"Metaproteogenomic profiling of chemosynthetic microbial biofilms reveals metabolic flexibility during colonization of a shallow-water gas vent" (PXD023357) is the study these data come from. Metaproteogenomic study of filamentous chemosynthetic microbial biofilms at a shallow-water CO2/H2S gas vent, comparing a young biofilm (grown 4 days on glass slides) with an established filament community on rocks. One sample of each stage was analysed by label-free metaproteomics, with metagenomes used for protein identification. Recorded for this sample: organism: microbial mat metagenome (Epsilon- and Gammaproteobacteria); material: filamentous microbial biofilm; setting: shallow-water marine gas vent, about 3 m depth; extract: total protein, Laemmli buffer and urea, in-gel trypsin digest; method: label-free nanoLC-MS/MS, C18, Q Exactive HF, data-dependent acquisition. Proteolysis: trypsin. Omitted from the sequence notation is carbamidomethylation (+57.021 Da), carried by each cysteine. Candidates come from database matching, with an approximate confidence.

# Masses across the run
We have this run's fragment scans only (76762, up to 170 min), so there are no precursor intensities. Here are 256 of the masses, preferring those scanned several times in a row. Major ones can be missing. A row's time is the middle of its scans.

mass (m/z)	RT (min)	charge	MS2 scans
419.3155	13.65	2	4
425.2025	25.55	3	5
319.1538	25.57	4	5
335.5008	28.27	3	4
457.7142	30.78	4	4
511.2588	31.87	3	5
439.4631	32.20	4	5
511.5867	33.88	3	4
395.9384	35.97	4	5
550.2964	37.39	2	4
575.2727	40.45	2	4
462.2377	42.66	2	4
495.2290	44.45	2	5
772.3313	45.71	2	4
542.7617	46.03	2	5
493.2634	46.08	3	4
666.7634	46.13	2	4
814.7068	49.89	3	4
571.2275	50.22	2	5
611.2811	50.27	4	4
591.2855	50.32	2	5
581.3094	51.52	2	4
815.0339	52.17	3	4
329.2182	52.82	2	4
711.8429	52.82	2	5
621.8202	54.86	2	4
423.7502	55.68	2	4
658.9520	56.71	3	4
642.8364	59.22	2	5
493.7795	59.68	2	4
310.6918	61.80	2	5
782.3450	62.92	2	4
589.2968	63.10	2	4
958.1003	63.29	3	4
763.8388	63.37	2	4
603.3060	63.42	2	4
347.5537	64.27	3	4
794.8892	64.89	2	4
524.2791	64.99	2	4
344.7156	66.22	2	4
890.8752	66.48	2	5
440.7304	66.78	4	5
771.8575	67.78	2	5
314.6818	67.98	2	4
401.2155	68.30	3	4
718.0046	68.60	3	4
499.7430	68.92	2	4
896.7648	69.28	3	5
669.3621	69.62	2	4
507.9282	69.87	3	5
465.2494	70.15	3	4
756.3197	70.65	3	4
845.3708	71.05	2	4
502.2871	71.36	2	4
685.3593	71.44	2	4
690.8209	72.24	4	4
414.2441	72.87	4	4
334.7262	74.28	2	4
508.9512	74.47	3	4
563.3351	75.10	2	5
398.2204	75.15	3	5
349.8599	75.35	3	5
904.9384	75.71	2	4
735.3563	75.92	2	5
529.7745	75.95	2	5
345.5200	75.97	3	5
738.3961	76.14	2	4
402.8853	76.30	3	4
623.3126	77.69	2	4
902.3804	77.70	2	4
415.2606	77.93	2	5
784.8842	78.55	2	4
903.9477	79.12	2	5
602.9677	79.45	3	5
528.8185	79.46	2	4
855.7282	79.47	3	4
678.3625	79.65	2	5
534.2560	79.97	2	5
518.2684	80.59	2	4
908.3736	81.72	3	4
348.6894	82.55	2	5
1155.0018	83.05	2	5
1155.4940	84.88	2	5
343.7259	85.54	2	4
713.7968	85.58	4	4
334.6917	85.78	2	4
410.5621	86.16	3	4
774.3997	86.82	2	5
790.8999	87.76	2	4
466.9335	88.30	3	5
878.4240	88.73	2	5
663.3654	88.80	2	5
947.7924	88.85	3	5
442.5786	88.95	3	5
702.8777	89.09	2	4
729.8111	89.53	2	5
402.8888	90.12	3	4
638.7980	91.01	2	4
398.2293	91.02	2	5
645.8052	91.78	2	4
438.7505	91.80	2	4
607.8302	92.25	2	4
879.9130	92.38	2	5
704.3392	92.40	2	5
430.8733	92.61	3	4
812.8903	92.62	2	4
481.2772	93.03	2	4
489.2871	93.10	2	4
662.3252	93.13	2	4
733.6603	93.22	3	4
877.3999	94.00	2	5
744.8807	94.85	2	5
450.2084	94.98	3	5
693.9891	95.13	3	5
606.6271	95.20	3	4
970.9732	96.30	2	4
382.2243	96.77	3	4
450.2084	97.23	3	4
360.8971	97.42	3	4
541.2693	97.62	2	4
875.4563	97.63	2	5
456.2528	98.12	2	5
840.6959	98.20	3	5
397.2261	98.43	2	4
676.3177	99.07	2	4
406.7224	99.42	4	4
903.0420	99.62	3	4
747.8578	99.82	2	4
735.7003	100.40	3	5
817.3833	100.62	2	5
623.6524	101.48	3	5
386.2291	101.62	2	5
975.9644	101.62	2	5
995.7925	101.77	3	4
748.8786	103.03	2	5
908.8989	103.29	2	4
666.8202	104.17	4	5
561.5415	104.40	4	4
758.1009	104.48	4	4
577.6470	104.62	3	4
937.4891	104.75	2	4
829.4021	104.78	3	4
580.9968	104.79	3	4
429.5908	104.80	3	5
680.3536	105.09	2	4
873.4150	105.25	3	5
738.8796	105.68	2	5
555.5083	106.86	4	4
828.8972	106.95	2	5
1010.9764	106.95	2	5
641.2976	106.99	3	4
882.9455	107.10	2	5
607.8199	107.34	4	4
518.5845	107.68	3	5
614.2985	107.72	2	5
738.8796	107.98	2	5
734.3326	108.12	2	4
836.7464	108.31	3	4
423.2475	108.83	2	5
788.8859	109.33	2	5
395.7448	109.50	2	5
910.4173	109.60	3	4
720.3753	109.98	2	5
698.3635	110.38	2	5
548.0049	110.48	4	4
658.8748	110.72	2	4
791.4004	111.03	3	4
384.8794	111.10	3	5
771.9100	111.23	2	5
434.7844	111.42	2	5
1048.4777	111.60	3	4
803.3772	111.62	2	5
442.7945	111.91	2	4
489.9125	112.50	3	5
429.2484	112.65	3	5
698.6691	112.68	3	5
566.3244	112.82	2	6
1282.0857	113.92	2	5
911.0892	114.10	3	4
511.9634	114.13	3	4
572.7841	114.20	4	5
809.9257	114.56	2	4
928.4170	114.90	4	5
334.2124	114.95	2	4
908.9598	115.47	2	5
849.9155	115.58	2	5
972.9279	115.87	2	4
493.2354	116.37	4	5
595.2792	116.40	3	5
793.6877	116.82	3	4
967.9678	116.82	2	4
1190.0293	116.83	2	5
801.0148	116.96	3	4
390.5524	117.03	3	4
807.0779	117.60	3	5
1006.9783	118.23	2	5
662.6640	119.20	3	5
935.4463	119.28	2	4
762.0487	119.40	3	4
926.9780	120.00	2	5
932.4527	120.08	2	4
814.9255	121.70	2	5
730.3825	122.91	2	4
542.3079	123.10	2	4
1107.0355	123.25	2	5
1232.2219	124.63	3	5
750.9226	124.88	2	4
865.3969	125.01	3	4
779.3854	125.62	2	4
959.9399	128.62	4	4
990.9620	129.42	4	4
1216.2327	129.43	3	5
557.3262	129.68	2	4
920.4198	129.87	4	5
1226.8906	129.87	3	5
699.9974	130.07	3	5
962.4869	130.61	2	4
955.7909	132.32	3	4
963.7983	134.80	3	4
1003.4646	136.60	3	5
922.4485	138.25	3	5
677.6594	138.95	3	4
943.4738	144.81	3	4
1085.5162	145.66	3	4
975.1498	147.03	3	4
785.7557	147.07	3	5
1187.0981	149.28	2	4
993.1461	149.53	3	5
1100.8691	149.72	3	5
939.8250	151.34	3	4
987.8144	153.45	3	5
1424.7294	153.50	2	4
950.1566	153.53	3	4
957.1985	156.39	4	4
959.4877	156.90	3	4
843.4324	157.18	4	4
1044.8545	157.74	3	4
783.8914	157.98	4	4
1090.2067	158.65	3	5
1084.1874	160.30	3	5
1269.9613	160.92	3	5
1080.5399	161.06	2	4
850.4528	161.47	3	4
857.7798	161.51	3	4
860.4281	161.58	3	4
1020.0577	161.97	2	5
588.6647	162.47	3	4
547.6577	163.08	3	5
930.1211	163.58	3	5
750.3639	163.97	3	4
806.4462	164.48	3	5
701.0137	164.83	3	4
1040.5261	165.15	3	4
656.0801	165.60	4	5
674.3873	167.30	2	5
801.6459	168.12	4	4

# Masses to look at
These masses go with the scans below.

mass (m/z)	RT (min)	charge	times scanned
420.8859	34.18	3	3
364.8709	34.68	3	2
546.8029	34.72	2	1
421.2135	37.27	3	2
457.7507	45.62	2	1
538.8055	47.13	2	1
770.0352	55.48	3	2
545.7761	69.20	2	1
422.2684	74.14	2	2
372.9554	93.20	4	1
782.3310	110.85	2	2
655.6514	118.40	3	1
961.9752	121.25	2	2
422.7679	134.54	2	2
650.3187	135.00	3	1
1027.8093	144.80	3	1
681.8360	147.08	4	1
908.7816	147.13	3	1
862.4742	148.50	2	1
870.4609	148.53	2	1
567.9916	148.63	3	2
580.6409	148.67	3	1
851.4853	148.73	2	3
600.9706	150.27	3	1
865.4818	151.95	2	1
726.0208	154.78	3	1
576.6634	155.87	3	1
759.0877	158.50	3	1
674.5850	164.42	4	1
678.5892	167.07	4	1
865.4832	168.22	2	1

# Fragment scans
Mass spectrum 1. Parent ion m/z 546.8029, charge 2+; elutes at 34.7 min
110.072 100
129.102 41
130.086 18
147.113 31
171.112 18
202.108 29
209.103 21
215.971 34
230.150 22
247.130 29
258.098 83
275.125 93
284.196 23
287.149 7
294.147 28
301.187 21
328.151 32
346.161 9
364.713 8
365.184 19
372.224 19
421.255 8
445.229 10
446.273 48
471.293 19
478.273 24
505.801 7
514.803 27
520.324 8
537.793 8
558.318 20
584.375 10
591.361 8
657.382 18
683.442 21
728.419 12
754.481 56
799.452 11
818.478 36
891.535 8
Annotated peaks: 147.113 is y1 +K | 294.147 is y2 +M[Oxidation] | 365.184 is y3 +A | 818.478 is y8 | 478.273 is y9^2+ +H | 275.125 is b2 +HH | 346.161 is b3 +A | 445.229 is b4 +V | 558.318 is b5 +I | 657.382 is b6 +V | 728.419 is b7 +A | 364.713 is b7^2+ | 799.452 is b8 +A | 129.102 is y1-18 | 130.086 is y1-17 | 230.150 is y2-64 | 301.187 is y3-64 | 372.224 is y4-64 | 471.293 is y5-64 | 584.375 is y6-64 | 683.442 is y7-64 | 754.481 is y8-64 | 891.535 is y9-64 | 446.273 is y9-64^2+ | 328.151 is b3-18 | 247.130 is a2 | 514.803 is parent-64^2+ | 537.793 is parent-18^2+ | 171.112 is AV internal | 209.103 is HA internal | 284.196 is AVI internal | 421.255 is HAVI internal | 110.072 is imm(H)
Suggested sequence: HHAVIVAAM[Oxidation]K
Conf.: near certain, 99%

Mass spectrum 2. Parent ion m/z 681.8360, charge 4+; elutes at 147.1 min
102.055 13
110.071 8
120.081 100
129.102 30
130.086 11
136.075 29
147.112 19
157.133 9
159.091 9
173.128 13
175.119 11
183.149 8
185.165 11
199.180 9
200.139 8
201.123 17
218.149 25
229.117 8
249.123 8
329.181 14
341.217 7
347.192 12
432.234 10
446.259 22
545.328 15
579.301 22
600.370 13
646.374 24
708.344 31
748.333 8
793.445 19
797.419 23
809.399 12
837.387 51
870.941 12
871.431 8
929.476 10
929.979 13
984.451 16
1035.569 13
Annotated peaks: none made
Suggested sequence: no peptide assigned

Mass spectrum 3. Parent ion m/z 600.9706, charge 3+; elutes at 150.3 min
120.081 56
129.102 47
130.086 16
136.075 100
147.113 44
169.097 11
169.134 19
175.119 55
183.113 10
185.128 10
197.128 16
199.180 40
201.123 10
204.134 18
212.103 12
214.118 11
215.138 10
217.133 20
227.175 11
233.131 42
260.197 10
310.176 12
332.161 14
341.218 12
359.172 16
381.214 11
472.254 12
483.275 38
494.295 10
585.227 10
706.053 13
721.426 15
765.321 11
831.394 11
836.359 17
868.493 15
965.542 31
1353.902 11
Annotated peaks: 147.113 is y1 +K | 310.176 is y2 +Y | 381.214 is y3 +A | 494.295 is y4 +L | 721.426 is y6 +NL | 868.493 is y7 +F | 965.542 is y8 +P | 483.275 is y8^2+ | 212.103 is b2 +NP | 765.321 is b7 | 836.359 is b8 +A | 129.102 is y1-18 | 130.086 is y1-17 | 585.227 is b6-17 | 169.097 is AP internal | 185.128 is LA internal | 199.180 is LL-28 internal | 227.175 is LL internal | 332.161 is YAP internal | 341.218 is NLL internal | 359.172 is PFN internal | 472.254 is PFNL internal | 120.081 is imm(F) | 136.075 is imm(Y)
Suggested sequence: NPDFGAYAPFNLLAYK
Conf.: near certain, 99%

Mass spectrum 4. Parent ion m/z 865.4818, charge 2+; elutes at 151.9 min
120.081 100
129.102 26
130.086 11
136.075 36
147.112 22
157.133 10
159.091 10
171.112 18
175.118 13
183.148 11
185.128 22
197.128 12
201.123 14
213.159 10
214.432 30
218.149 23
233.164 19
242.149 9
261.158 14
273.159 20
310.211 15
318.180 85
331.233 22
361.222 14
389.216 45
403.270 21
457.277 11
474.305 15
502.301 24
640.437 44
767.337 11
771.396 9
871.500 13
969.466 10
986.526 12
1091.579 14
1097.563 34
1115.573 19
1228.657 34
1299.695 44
Annotated peaks: 147.112 is y1 +K | 218.149 is y2 +A | 331.233 is y3 +I | 640.437 is y6 +PLV | 871.500 is y8 +CA | 986.526 is y9 +D | 1115.573 is y10 +T[Formyl] | 1228.657 is y11 +L | 1299.695 is y12 +A | 171.112 is b2 +IG | 318.180 is b3 +F | 502.301 is b5 +IA | 129.102 is y1-18 | 130.086 is y1-17 | 201.123 is y2-17 | 1097.563 is y10-18 | 474.305 is a5 | 157.133 is IA-28 internal | 185.128 is IA internal | 213.159 is LV internal | 233.164 is FI-28 internal | 261.158 is FI internal | 310.211 is PLV internal | 389.216 is GFIA internal | 120.081 is imm(F)
Suggested sequence: IGFIALT[Formyl]DCAPLVIAK
Conf.: very likely, 90%

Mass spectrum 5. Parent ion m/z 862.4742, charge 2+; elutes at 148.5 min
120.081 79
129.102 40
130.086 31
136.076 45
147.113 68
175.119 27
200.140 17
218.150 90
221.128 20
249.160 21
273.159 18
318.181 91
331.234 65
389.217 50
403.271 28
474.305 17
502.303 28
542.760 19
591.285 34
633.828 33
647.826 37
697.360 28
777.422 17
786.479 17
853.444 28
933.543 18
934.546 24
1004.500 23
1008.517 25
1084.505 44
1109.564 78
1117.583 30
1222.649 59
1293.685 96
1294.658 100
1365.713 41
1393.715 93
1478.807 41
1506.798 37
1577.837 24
Relative to scan 4, the neutral mass is about 6.02 Da lighter. Shared peaks include that scan's b3, b5, y1, y2 and y3. Moved by the same mass: scan 4's y10 to 1109.564, y11 to 1222.649, y12 to 1293.685.
Annotated peaks: 147.113 is y1 +K | 218.150 is y2 +A | 331.234 is y3 +I | 1008.517 is y9 | 1109.564 is y10 +T | 1222.649 is y11 +L | 1293.685 is y12 +A | 777.422 is y14^2+ +FI | 318.181 is b3 +IGF | 502.303 is b5 +IA | 853.444 is b8 +LTD[Cation:Na] | 1084.505 is b10 +CA | 1294.658 is b12 +PL | 1393.715 is b13 +V | 1506.798 is b14 +I | 1577.837 is b15 +A | 129.102 is y1-18 | 130.086 is y1-17 | 200.140 is y2-18 | 474.305 is a5 | 1365.713 is a13 | 1478.807 is a14 | 389.217 is GFIA internal | 120.081 is imm(F)
Suggested sequence: IGFIALTDCAPLVIAK, carrying a sodium ion in place of a proton (+21.982 Da) at an undetermined site
Conf.: very likely, 90%

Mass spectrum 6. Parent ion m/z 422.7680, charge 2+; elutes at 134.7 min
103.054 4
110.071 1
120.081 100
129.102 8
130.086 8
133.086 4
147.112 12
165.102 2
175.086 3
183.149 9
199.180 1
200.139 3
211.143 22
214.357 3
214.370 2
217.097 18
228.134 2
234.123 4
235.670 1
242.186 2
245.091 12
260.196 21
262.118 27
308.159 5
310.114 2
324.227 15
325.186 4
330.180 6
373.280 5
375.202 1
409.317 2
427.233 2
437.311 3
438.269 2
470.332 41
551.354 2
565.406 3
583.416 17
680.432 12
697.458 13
Annotated peaks: 147.112 is y1 +K | 260.196 is y2 +L | 373.280 is y3 +L | 470.332 is y4 +P | 235.670 is y4^2+ | 583.416 is y5 +L | 697.458 is y6 +N | 262.118 is b2 +FN | 375.202 is b3 +L | 129.102 is y1-18 | 130.086 is y1-17 | 242.186 is y2-18 | 680.432 is y6-17 | 245.091 is b2-17 | 234.123 is a2 | 183.149 is LP-28 internal | 200.139 is NL-28 internal | 211.143 is LP internal | 228.134 is NL internal | 324.227 is LPL internal | 325.186 is NLP internal | 437.311 is LPLL internal | 438.269 is NLPL internal | 120.081 is imm(F)
Suggested sequence: FNLPLLK
Conf.: long shot, 25%
Alternative assignments: FNLPILK (long shot, 25%); FNIPILK (long shot, 25%); FNIPLLK (long shot, 25%)
The sequence fits with Ile and with Leu.

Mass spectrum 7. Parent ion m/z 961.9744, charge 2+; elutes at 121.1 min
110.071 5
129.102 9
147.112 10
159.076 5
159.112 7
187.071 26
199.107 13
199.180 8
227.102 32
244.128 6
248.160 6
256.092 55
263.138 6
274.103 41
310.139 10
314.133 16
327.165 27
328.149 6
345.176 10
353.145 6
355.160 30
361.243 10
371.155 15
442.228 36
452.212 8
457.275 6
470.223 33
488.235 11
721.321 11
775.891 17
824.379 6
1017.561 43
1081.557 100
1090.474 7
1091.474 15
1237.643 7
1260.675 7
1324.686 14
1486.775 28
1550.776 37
Annotated peaks: 147.112 is y1 +K | 248.160 is y2 +T | 361.243 is y3 +L | 1081.557 is y9 | 1237.643 is y11 +GV | 1324.686 is y12 +S | 1550.776 is y14 +PE | 775.891 is y14^2+ | 187.071 is b2 +GE | 274.103 is b3 +S | 470.223 is b5 +VP | 129.102 is y1-18 | 1017.561 is y9-64 | 1260.675 is y12-64 | 1486.775 is y14-64 | 256.092 is b3-18 | 355.160 is b4-18 | 452.212 is b5-18 | 824.379 is b9-18 | 159.076 is a2 | 442.228 is a5 | 199.107 is PE-28 internal | 227.102 is PE internal | 244.128 is SGV internal | 310.139 is PET-18 internal | 314.133 is PES internal | 328.149 is PET internal | 371.155 is PESG internal | 721.321 is PETM[Oxidation]FV internal
Suggested sequence: GESVPESGVPETM[Oxidation]FVLTK
Conf.: near certain, 99%

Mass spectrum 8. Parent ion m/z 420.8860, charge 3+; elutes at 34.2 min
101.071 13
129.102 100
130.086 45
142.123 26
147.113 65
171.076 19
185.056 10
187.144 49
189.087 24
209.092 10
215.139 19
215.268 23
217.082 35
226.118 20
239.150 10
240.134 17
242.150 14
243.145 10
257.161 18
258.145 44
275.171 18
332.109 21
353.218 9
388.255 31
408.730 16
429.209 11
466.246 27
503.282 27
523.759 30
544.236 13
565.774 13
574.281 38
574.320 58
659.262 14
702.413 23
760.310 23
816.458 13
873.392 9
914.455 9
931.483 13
Annotated peaks: 147.113 is y1 +K | 275.171 is y2 +Q | 388.255 is y3 +L | 503.282 is y4 +D | 574.320 is y5 +A | 702.413 is y6 +K | 816.458 is y7 +N | 408.730 is y7^2+ | 931.483 is y8 +D | 466.246 is y8^2+ | 523.759 is y9^2+ +D | 574.281 is y10^2+ +T | 215.139 is b2 +IT | 873.392 is b8 | 129.102 is y1-18 | 130.086 is y1-17 | 257.161 is y2-18 | 258.145 is y2-17 | 914.455 is y8-17 | 565.774 is y10-17^2+ | 187.144 is a2 | 189.087 is TD-28 internal | 217.082 is TD internal | 242.150 is LQ internal | 243.145 is NK internal | 332.109 is TDD internal | 429.209 is DNKA internal | 101.071 is imm(Q)
Suggested sequence: ITDDNKADLQK
Conf.: near certain, 99%

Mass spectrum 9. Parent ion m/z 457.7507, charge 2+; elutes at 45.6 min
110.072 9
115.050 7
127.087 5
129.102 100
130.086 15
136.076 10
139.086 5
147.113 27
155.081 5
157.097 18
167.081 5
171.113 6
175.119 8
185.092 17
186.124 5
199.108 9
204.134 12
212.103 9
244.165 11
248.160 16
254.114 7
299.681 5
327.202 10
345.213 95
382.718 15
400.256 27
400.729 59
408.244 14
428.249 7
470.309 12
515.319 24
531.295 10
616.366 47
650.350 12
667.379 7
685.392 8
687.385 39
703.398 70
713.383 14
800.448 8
Annotated peaks: 147.113 is y1 +K | 248.160 is y2 +T | 345.213 is y3 +P | 515.319 is y5 +GI | 616.366 is y6 +T | 703.398 is y7 +S | 800.448 is y8 +P | 400.729 is y8^2+ | 115.050 is b2 +GG | 212.103 is b3 +P | 129.102 is y1-18 | 130.086 is y1-17 | 327.202 is y3-18 | 299.681 is y6-18^2+ | 685.392 is y7-18 | 127.087 is GP-28 internal | 155.081 is GP internal | 157.097 is PS-28 internal | 167.081 is PS-18 internal | 171.113 is GI internal | 185.092 is PS internal | 199.108 is PT internal
Suggested sequence: GGPSTGIPTK
Conf.: near certain, 99%

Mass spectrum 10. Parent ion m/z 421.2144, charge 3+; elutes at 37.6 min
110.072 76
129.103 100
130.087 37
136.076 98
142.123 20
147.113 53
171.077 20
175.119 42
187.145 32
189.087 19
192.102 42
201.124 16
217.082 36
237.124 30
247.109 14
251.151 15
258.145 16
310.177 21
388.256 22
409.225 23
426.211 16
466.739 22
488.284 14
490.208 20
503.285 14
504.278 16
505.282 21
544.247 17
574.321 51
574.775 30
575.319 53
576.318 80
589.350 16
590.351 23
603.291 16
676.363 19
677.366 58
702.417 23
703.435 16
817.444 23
Relative to scan 8, this peptide measures about 0.99 Da heavier. Recurring here: scan 8's y1, y3, y4, y5 and y6. Shifted by that mass, divided by the ion's charge: that scan's y7 to 817.444, y7^2+ to 409.225, y8^2+ to 466.739, y10^2+ to 574.775.
Annotated peaks: 147.113 is y1 +K | 388.256 is y3 +LQ | 503.285 is y4 +D | 574.321 is y5 +A | 702.417 is y6 +K | 817.444 is y7 +N[Deamidated] | 409.225 is y7^2+ | 466.739 is y8^2+ +D | 574.775 is y10^2+ +TD | 129.103 is y1-18 | 130.087 is y1-17 | 258.145 is y2-17 | 187.145 is a2
Suggested sequence: ITDDN[Deamidated]KADLQK
Conf.: near certain, 99%

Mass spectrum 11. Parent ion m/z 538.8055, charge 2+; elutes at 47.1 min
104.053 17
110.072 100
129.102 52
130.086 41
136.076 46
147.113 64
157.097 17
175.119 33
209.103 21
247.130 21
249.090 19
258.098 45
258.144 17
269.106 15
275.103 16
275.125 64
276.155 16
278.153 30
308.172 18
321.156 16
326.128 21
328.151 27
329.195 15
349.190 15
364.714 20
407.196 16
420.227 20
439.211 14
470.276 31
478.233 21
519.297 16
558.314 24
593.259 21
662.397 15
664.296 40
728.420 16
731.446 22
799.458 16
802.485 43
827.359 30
Relative to scan 1, the neutral mass is about 15.99 Da lighter. The peaks in common include scan 1's b2, b5, b7, b7^2+, b8 and y1. Moved by the same mass, divided by the ion's charge: scan 1's y2 to 278.153, y3 to 349.190, y8 to 802.485, y9^2+ to 470.276.
Annotated peaks: 147.113 is y1 +K | 278.153 is y2 +M | 349.190 is y3 +A | 420.227 is y4 +A | 519.297 is y5 +V | 731.446 is y7 +VI | 802.485 is y8 +A | 470.276 is y9^2+ +H | 275.125 is b2 +HH | 558.314 is b5 +AVI | 329.195 is b6^2+ +V | 728.420 is b7 +A | 364.714 is b7^2+ | 799.458 is b8 +A | 129.102 is y1-18 | 130.086 is y1-17 | 328.151 is b3-18 | 247.130 is a2 | 209.103 is HA internal | 308.172 is HAV internal | 104.053 is imm(M) | 110.072 is imm(H)
Suggested sequence: HHAVIVAAMK
Conf.: near certain, 99%

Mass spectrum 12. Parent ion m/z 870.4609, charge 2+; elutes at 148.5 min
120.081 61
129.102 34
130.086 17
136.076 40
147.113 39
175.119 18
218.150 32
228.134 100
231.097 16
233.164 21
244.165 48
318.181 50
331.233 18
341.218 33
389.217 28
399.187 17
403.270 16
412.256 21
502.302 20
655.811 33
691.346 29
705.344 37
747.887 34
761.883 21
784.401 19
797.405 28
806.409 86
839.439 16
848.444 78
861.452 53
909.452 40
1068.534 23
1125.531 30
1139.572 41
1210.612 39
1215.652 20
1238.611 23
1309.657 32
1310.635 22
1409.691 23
Compared with scan 4, the neutral mass is about 9.96 Da heavier. The peaks in common include that scan's b3, b5, y1, y2 and y3. Shifted by that mass: that scan's y10 to 1125.531, y11 to 1238.611, y12 to 1309.657.
Annotated peaks: 147.113 is y1 +K | 218.150 is y2 +A | 331.233 is y3 +I | 1125.531 is y10 | 1238.611 is y11 +L | 1309.657 is y12 +A | 318.181 is b3 +IGF | 502.302 is b5 +IA | 1409.691 is b13 | 129.102 is y1-18 | 130.086 is y1-17 | 861.452 is parent-18^2+ | 389.217 is GFIA internal | 120.081 is imm(F)
Suggested sequence: IGFIALTDCAPLVIAK and a potassium ion in place of a proton (+37.956 Da), position not fixed by the fragments
Conf.: very likely, 90%

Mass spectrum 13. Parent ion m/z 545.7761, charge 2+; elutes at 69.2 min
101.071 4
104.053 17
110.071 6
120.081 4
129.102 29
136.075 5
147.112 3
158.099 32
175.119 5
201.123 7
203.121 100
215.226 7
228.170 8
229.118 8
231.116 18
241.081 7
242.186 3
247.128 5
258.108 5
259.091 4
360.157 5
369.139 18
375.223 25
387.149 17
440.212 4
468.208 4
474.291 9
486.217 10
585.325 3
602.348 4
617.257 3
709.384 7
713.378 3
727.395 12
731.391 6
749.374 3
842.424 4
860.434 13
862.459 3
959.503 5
Annotated peaks: 247.128 is y2 +LD | 375.223 is y3 +K | 474.291 is y4 +V | 602.348 is y5 +Q | 731.391 is y6 +E | 860.434 is y7 +E | 959.503 is y8 +V | 231.116 is b2 +MV | 360.157 is b3 +E | 617.257 is b5 +EQ | 229.118 is y2-18 | 585.325 is y5-17 | 713.378 is y6-18 | 842.424 is y7-18 | 203.121 is a2 | 228.170 is VK internal | 241.081 is EE-18 internal | 242.186 is KL internal | 258.108 is EQ internal | 259.091 is EE internal | 369.139 is EEQ-18 internal | 387.149 is EEQ internal | 486.217 is VEEQ internal | 101.071 is imm(Q) | 104.053 is imm(M)
Suggested sequence: MVEEQVKLD
Conf.: near certain, 99%

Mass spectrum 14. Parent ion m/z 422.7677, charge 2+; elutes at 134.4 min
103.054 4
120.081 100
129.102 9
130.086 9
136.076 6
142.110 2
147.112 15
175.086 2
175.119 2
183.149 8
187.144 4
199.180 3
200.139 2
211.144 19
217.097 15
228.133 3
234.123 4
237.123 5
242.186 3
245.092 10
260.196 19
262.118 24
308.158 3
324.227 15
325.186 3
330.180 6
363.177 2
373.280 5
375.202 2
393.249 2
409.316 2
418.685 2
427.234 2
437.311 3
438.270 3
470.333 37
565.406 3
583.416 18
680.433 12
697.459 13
Annotated peaks: 147.112 is y1 +K | 260.196 is y2 +L | 373.280 is y3 +L | 470.333 is y4 +P | 583.416 is y5 +L | 697.459 is y6 +N | 262.118 is b2 +FN | 375.202 is b3 +L | 129.102 is y1-18 | 130.086 is y1-17 | 242.186 is y2-18 | 680.433 is y6-17 | 245.092 is b2-17 | 234.123 is a2 | 183.149 is LP-28 internal | 200.139 is NL-28 internal | 211.144 is LP internal | 228.133 is NL internal | 324.227 is LPL internal | 325.186 is NLP internal | 437.311 is LPLL internal | 438.270 is NLPL internal | 120.081 is imm(F)
Suggested sequence: FNLPLLK
Conf.: long shot, 25%
Alternative assignments: FNLPILK (long shot, 25%); FNIPILK (long shot, 25%); FNIPLLK (long shot, 25%)
The sequence fits with Ile and with Leu.

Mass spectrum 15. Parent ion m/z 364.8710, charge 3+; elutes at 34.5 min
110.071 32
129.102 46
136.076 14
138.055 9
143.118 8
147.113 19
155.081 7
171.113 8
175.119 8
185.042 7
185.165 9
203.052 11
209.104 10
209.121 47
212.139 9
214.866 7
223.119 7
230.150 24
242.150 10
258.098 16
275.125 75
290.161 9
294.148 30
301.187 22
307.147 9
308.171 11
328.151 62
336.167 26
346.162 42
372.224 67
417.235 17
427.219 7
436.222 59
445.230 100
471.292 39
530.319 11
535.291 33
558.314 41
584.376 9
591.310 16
Same neutral mass as scan 1, at another charge and at about the same time. Shared peaks include scan 1's b2, b3, b4, b5, y1 and y2.
Annotated peaks: 147.113 is y1 +K | 294.148 is y2 +M[Oxidation] | 436.222 is y4 +AA | 535.291 is y5 +V | 275.125 is b2 +HH | 346.162 is b3 +A | 445.230 is b4 +V | 223.119 is b4^2+ | 558.314 is b5 +I | 129.102 is y1-18 | 230.150 is y2-64 | 301.187 is y3-64 | 372.224 is y4-64 | 471.292 is y5-64 | 584.376 is y6-64 | 328.151 is b3-18 | 427.219 is b4-18 | 417.235 is a4 | 530.319 is a5 | 143.118 is AV-28 internal | 171.113 is AV internal | 209.104 is HA internal | 242.150 is VAA internal | 308.171 is HAV internal | 110.071 is imm(H)
Suggested sequence: HHAVIVAAM[Oxidation]K
Conf.: near certain, 99%

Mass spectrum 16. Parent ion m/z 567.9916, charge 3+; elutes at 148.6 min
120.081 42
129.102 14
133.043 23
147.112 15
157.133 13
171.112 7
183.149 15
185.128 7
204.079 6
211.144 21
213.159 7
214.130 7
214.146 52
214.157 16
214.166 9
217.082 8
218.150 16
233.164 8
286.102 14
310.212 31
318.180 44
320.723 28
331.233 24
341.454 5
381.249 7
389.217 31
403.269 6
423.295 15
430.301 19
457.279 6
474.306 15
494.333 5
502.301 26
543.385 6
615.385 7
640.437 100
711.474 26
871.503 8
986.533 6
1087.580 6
Against scan 5, this peptide measures about 21.98 Da lighter. Recurring here: that scan's b3, b5, y1, y2 and y3. Moved by the same mass: that scan's y9 to 986.533, y10 to 1087.580.
Annotated peaks: 147.112 is y1 +K | 218.150 is y2 +A | 331.233 is y3 +I | 430.301 is y4 +V | 543.385 is y5 +L | 640.437 is y6 +P | 320.723 is y6^2+ | 711.474 is y7 +A | 871.503 is y8 +C | 986.533 is y9 +D | 1087.580 is y10 +T | 171.112 is b2 +IG | 318.180 is b3 +F | 502.301 is b5 +IA | 615.385 is b6 +L | 129.102 is y1-18 | 474.306 is a5 | 157.133 is IA-28 internal | 183.149 is PL-28 internal | 185.128 is IA internal | 211.144 is PL internal | 213.159 is LV internal | 217.082 is TD internal | 310.212 is PLV internal | 381.249 is APLV internal | 389.217 is GFIA internal | 423.295 is PLVI internal | 494.333 is PLVIA internal | 120.081 is imm(F) | 133.043 is imm(C(cam))
Suggested sequence: IGFIALTDCAPLVIAK
Conf.: near certain, 99%

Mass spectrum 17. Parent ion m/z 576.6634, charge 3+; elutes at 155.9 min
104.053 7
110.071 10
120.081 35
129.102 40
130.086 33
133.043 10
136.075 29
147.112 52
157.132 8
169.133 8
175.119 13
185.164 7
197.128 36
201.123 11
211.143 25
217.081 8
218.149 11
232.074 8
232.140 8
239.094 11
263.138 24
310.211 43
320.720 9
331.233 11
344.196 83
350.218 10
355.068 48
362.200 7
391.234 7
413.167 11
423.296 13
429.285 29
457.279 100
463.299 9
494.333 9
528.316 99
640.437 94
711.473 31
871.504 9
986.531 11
Against scan 16, this peptide measures about 26.02 Da heavier. Recurring here: scan 16's y1, y2, y3, y6, y6^2+, y7, y8 and y9. Moved by the same mass: scan 16's b2 to 197.128, b3 to 344.196, b5 to 528.316.
Annotated peaks: 147.112 is y1 +K | 218.149 is y2 +A | 331.233 is y3 +I | 640.437 is y6 +PLV | 320.720 is y6^2+ | 711.473 is y7 +A | 871.504 is y8 +C | 986.531 is y9 +D | 197.128 is b2 +[Delta:H(2)C(2)]-IG | 344.196 is b3 +F | 457.279 is b4 +I | 528.316 is b5 +A | 129.102 is y1-18 | 130.086 is y1-17 | 201.123 is y2-17 | 169.133 is a2 | 429.285 is a4 | 211.143 is PL internal | 217.081 is TD internal | 232.074 is CA internal | 310.211 is PLV internal | 423.296 is PLVI internal | 494.333 is PLVIA internal | 120.081 is imm(F) | 133.043 is imm(C(cam))
Suggested sequence: [Delta:H(2)C(2)]-IGFIALTDCAPLVIAK
Conf.: very likely, 90%

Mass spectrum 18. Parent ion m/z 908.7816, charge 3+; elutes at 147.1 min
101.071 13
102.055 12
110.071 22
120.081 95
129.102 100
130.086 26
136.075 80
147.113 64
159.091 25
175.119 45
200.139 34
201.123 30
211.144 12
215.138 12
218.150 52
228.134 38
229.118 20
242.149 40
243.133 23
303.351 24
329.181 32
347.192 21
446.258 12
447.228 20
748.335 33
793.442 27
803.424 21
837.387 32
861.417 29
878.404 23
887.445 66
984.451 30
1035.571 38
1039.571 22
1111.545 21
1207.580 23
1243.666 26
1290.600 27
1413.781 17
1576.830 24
Annotated peaks: none made
Suggested sequence: no peptide assigned

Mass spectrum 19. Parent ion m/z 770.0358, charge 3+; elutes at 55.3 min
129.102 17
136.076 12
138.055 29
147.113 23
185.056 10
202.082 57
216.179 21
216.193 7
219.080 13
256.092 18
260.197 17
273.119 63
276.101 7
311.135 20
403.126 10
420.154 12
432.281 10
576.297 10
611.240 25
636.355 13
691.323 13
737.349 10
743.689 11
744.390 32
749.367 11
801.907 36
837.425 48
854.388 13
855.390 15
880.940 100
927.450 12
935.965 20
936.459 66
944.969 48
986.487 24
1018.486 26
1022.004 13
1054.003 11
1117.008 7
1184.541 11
Annotated peaks: 147.113 is y1 +K | 260.197 is y2 +L | 432.281 is y4 +TA | 636.355 is y11^2+ | 744.390 is y13^2+ +SE | 801.907 is y14^2+ +D | 837.425 is y15^2+ +A | 880.940 is y16^2+ +S | 944.969 is y17^2+ +Q | 1018.486 is y18^2+ +M[Oxidation] | 1054.003 is y19^2+ +A | 202.082 is b2 +SN | 273.119 is b3 +A | 420.154 is b4 +M[Oxidation] | 129.102 is y1-18 | 935.965 is y17-18^2+ | 936.459 is y17-17^2+ | 986.487 is y18-64^2+ | 1022.004 is y19-64^2+ | 185.056 is b2-17 | 256.092 is b3-17 | 403.126 is b4-17 | 219.080 is AM[Oxidation] internal | 276.101 is M[Oxidation]Q internal
Suggested sequence: SNAM[Oxidation]QSADSEAQINRQETALK
Conf.: near certain, 99%

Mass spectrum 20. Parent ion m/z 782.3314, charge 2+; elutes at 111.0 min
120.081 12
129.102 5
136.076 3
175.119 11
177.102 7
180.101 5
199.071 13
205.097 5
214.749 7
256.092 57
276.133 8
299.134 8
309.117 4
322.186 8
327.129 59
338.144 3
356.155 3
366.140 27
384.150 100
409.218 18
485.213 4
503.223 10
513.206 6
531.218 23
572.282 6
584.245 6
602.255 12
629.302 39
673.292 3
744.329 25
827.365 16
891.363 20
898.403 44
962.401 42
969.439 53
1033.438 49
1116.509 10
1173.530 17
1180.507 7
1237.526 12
Annotated peaks: none made
Suggested sequence: none found

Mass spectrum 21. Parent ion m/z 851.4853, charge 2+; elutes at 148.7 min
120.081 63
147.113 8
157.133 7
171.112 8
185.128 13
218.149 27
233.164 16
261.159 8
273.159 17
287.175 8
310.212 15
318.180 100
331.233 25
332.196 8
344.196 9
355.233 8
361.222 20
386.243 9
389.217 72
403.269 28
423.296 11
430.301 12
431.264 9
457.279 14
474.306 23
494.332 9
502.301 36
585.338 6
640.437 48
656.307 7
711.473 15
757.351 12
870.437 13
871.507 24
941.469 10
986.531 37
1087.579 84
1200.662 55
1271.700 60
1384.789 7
The same neutral mass as scan 16, in a different charge state and at about the same time. Shared peaks include scan 16's y2, y3, y4, y6, y7, y8, y9 and y10.
Annotated peaks: 147.113 is y1 +K | 218.149 is y2 +A | 331.233 is y3 +I | 430.301 is y4 +V | 640.437 is y6 +PL | 711.473 is y7 +A | 871.507 is y8 +C | 986.531 is y9 +D | 1087.579 is y10 +T | 1200.662 is y11 +L | 1271.700 is y12 +A | 1384.789 is y13 +I | 171.112 is b2 +IG | 318.180 is b3 +F | 431.264 is b4 +I | 502.301 is b5 +A | 403.269 is a4 | 474.306 is a5 | 157.133 is IA-28 internal | 185.128 is IA internal | 233.164 is FI-28 internal | 261.159 is FI internal | 310.212 is PLV internal | 332.196 is FIA internal | 389.217 is GFIA internal | 423.296 is PLVI internal | 494.332 is PLVIA internal | 120.081 is imm(F)
Suggested sequence: IGFIALTDCAPLVIAK
Conf.: near certain, 99%

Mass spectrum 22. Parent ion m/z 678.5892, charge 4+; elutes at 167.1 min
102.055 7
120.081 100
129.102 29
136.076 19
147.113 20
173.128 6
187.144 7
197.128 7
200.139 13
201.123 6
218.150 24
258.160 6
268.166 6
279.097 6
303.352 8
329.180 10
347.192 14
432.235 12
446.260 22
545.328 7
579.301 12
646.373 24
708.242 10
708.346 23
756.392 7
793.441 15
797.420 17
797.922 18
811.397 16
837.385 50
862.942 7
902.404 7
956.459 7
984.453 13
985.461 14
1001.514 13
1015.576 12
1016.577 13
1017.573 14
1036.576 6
Annotated peaks: 147.113 is y1 +K | 218.150 is y2 +A | 347.192 is y3 +E | 446.260 is y4 +V | 545.328 is y5 +V | 646.373 is y6 +T | 793.441 is y7 +F | 432.235 is b4 | 579.301 is b5 +F | 708.346 is b6 +E | 837.385 is b7 +E | 984.453 is b8 +F | 129.102 is y1-18 | 200.139 is y2-18 | 201.123 is y2-17 | 329.180 is y3-18 | 956.459 is a8 | 102.055 is imm(E) | 120.081 is imm(F) | 985.461 is b8 M+1
Suggested sequence: GRFAFEEFM[Oxidation]TDEAKELFTVVEAK isolated at M+1
Conf.: very likely, 90%

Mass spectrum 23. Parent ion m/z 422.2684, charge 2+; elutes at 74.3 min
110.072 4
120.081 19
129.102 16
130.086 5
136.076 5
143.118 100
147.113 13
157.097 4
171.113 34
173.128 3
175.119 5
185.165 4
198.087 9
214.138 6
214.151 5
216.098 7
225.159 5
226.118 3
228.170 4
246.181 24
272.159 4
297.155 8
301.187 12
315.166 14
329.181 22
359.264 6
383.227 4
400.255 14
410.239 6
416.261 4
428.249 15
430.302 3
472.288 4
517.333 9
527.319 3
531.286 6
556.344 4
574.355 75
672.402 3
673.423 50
Annotated peaks: 147.113 is y1 +K | 246.181 is y2 +V | 359.264 is y3 +I | 430.302 is y4 +A | 517.333 is y5 +S | 574.355 is y6 +G | 673.423 is y7 +V | 171.113 is b2 +GL | 129.102 is y1-18 | 130.086 is y1-17 | 228.170 is y2-18 | 556.344 is y6-18 | 143.118 is a2 | 157.097 is VG internal | 198.087 is GSA-18 internal | 216.098 is GSA internal | 272.159 is SAI internal | 315.166 is VGSA internal | 329.181 is GSAI internal
Suggested sequence: GLVGSAIVK
Conf.: near certain, 99%

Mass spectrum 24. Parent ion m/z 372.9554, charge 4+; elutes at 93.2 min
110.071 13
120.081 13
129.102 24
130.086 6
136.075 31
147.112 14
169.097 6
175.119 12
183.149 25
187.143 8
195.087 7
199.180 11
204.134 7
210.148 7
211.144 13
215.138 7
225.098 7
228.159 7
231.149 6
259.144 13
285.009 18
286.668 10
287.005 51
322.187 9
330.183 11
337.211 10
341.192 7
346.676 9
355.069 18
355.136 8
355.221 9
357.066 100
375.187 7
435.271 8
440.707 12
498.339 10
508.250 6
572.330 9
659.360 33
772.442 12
Annotated peaks: 147.112 is y1 +K | 204.134 is y2 +G | 341.192 is y3 +H | 346.676 is y6^2+ +HVD | 375.187 is y7^2+ +G | 440.707 is y8^2+ +M | 169.097 is b2 +AP | 129.102 is y1-18 | 130.086 is y1-17 | 110.071 is imm(H)
Suggested sequence: APIITIMGHVDHGK
Conf.: very likely, 90%

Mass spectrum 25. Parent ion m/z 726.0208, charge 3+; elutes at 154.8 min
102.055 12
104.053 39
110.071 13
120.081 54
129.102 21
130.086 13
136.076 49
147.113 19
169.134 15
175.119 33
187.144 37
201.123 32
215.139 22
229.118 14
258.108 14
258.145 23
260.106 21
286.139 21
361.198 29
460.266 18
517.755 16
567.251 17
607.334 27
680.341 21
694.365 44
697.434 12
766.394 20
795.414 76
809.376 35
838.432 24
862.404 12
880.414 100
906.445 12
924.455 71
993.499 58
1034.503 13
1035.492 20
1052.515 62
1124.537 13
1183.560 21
Annotated peaks: 175.119 is y1 +R | 361.198 is y2 +W | 460.266 is y3 +V | 607.334 is y4 +F | 694.365 is y5 +S | 795.414 is y6 +T | 924.455 is y7 +E | 1052.515 is y17^2+ | 906.445 is y7-18 | 1035.492 is y8-18 | 201.123 is DL-28 internal | 229.118 is DL internal | 102.055 is imm(E) | 104.053 is imm(M) | 110.071 is imm(H) | 120.081 is imm(F)
Suggested sequence: ALHENVVDLMEETSFVWR isolated at M+1
Conf.: toss-up, 50%
Alternative assignments: ALHEN[Deamidated]VVDLMEETSFVWR (toss-up, 40%)
Deamidation and a 13C precursor both add about 1 Da.

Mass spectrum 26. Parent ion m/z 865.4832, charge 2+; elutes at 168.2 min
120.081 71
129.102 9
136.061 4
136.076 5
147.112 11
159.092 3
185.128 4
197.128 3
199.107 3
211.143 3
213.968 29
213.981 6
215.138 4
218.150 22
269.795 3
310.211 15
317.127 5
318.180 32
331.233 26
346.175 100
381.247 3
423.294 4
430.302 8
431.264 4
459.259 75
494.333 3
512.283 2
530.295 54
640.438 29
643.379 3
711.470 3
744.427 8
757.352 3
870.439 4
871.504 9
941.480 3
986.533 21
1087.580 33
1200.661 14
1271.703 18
Same precursor as scan 4, but 16 min later. A modification may sit on another residue here, which would move the fragments between the two sites. Shared peaks include that scan's y1, y2, y3, y6, y8 and y9.
Annotated peaks: 147.112 is y1 +K | 218.150 is y2 +A | 331.233 is y3 +I | 430.302 is y4 +V | 640.438 is y6 +PL | 711.470 is y7 +A | 871.504 is y8 +C | 986.533 is y9 +D | 1087.580 is y10 +T | 1200.661 is y11 +L | 1271.703 is y12 +A | 199.107 is b2 +[Formyl]-IG | 346.175 is b3 +F | 459.259 is b4 +I | 530.295 is b5 +A | 643.379 is b6 +L | 744.427 is b7 +T | 129.102 is y1-18 | 512.283 is b5-18 | 318.180 is a3 | 431.264 is a4 | 185.128 is IA internal | 197.128 is LT-18 internal | 211.143 is PL internal | 215.138 is LT internal | 310.211 is PLV internal | 381.247 is APLV internal | 423.294 is PLVI internal | 494.333 is PLVIA internal | 120.081 is imm(F)
Suggested sequence: [Formyl]-IGFIALTDCAPLVIAK
Conf.: very likely, 90%

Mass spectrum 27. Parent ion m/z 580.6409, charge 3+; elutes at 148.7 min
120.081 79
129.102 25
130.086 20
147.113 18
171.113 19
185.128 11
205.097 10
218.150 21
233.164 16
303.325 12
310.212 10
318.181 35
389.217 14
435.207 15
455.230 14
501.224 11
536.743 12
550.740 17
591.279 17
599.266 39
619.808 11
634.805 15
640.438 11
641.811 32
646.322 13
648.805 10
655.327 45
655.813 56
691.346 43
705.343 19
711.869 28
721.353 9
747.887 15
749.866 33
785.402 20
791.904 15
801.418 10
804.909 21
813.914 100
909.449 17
Annotated peaks: none made
Suggested sequence: no confident match

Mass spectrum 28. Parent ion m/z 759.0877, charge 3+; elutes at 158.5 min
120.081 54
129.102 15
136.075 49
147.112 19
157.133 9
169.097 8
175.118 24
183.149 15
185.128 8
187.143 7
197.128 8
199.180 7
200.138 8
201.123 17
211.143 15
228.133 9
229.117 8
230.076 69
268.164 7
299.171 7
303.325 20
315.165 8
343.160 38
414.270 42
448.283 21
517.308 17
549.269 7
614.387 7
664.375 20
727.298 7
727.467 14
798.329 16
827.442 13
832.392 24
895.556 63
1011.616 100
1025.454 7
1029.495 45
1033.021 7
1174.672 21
Annotated peaks: 147.112 is y1 +K | 414.270 is y4 +PVA | 614.387 is y6 +SL | 727.467 is y7 +L | 895.556 is y9 +PA | 448.283 is y9^2+ | 727.298 is b6 | 798.329 is b7 +A | 1025.454 is b9 +IN | 129.102 is y1-18 | 200.138 is y2-18 | 201.123 is y2-17 | 268.164 is GLP internal | 299.171 is AIN internal | 136.075 is imm(Y)
Suggested sequence: SDM[Oxidation]YTIAINLAGLPALSLPVAK isolated at M+1
Conf.: very likely, 90%

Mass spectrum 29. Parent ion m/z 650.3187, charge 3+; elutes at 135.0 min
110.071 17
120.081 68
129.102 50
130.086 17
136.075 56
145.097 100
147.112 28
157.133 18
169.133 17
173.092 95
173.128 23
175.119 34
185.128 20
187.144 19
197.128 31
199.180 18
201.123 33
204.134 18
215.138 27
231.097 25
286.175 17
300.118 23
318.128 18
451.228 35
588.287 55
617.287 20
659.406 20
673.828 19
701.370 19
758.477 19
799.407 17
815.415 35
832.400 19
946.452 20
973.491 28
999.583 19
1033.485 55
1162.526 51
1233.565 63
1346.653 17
Annotated peaks: none made
Suggested sequence: unassigned

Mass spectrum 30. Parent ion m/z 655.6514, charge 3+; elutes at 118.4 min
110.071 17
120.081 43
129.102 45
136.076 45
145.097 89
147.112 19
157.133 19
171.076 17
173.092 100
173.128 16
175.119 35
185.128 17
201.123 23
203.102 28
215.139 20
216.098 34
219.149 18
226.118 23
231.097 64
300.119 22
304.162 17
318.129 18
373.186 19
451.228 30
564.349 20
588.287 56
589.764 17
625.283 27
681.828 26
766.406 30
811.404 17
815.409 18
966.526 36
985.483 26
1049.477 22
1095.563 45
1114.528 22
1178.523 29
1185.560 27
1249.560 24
Annotated peaks: 175.119 is y1 +R | 304.162 is y2 +E | 451.228 is y3 +F | 226.118 is y3^2+ | 588.287 is y4 +H | 1178.523 is y9 | 589.764 is y9^2+ | 1249.560 is y10 +A | 625.283 is y10^2+ | 173.092 is b2 +TA | 1114.528 is y9-64 | 1185.560 is y10-64 | 985.483 is b10-17 | 145.097 is a2 | 157.133 is AL-28 internal | 173.128 is LS-28 internal | 185.128 is AL internal | 201.123 is LS internal | 216.098 is QS internal | 110.071 is imm(H) | 120.081 is imm(F)
Suggested sequence: TALSTE[Methyl]VAQSM[Oxidation]DIHFER
Conf.: long shot, 30%

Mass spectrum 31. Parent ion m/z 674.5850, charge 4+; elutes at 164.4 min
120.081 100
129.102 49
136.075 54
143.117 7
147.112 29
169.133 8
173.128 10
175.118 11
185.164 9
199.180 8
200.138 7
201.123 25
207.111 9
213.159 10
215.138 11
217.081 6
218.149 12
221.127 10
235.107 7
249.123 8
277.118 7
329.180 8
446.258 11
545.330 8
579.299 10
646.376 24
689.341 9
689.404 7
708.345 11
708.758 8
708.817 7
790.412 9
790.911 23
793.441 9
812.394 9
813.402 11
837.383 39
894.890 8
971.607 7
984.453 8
Annotated peaks: 147.112 is y1 +K | 218.149 is y2 +A | 446.258 is y4 +VE | 545.330 is y5 +V | 646.376 is y6 +T | 793.441 is y7 +F | 790.412 is y14^2+ | 579.299 is b5 | 708.345 is b6 +E | 837.383 is b7 +E | 984.453 is b8 +F | 894.890 is b15^2+ | 129.102 is y1-18 | 200.138 is y2-18 | 201.123 is y2-17 | 329.180 is y3-18 | 217.081 is TD internal | 221.127 is FT-28 internal | 249.123 is FT internal | 277.118 is FE internal | 120.081 is imm(F) | 790.911 is y14^2+ M+1
Suggested sequence: GRFAFEEFMTDEAKELFTVVEAK isolated at M+1
Conf.: near certain, 99%

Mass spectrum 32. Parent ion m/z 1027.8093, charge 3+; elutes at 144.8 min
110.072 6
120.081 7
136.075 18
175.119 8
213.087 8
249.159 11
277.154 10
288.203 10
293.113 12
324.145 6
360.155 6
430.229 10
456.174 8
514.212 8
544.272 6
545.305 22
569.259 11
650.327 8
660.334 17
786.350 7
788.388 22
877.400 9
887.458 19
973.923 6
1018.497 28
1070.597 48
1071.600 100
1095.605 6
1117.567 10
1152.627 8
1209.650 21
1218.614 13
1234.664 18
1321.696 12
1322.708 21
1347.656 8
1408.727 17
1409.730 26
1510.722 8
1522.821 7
Annotated peaks: 175.119 is y1 +R | 288.203 is y2 +L | 545.305 is y5 +GAE | 660.334 is y6 +N[Deamidated] | 788.388 is y7 +Q | 887.458 is y8 +V | 1018.497 is y9 +M | 1117.567 is y10 +V | 1218.614 is y11 +T | 1347.656 is y12 +E | 1510.722 is y13 +Y | 324.145 is b2 +HW | 877.400 is b6 | 786.350 is b12^2+ | 973.923 is b15-18^2+ | 360.155 is FPD internal | 110.072 is imm(H) | 120.081 is imm(F) | 136.075 is imm(Y)
Suggested sequence: HWDKYFPDFTYAYETVMVQN[Deamidated]GAELR
Conf.: near certain, 99%

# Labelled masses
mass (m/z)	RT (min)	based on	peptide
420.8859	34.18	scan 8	ITDDNKADLQK
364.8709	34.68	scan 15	HHAVIVAAM[Oxidation]K
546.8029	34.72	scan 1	HHAVIVAAM[Oxidation]K
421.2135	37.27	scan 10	ITDDN[Deamidated]KADLQK
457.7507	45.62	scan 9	GGPSTGIPTK
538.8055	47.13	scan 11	HHAVIVAAMK
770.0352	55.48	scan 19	SNAM[Oxidation]QSADSEAQINRQETALK
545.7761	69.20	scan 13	MVEEQVKLD
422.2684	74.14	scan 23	GLVGSAIVK
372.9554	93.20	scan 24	APIITIMGHVDHGK
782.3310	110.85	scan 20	no label
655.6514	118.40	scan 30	TALSTE[Methyl]VAQSM[Oxidation]DIHFER (only a guess)
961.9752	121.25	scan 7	GESVPESGVPETM[Oxidation]FVLTK
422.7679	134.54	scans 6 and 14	FNLPLLK (I or L uncertain)
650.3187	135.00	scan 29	no label
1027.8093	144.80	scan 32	HWDKYFPDFTYAYETVMVQN[Deamidated]GAELR
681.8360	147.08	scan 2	no label
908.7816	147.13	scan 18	no label
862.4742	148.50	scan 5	IGFIALTDCAPLVIAK and a sodium ion in place of a proton (+21.982 Da), position not fixed by the fragments
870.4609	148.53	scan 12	IGFIALTDCAPLVIAK with a potassium ion in place of a proton (+37.956 Da) (unlocalised)
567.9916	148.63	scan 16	IGFIALTDCAPLVIAK
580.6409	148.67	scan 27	no label
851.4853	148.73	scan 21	IGFIALTDCAPLVIAK
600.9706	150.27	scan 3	NPDFGAYAPFNLLAYK
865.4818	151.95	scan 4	IGFIALT[Formyl]DCAPLVIAK
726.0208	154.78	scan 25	ALHENVVDLMEETSFVWR isolated at M+1 (uncertain)
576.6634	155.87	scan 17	[Delta:H(2)C(2)]-IGFIALTDCAPLVIAK
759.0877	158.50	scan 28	SDM[Oxidation]YTIAINLAGLPALSLPVAK isolated at M+1
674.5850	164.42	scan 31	GRFAFEEFMTDEAKELFTVVEAK isolated at M+1
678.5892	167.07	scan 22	GRFAFEEFM[Oxidation]TDEAKELFTVVEAK isolated at M+1
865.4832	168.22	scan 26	[Formyl]-IGFIALTDCAPLVIAK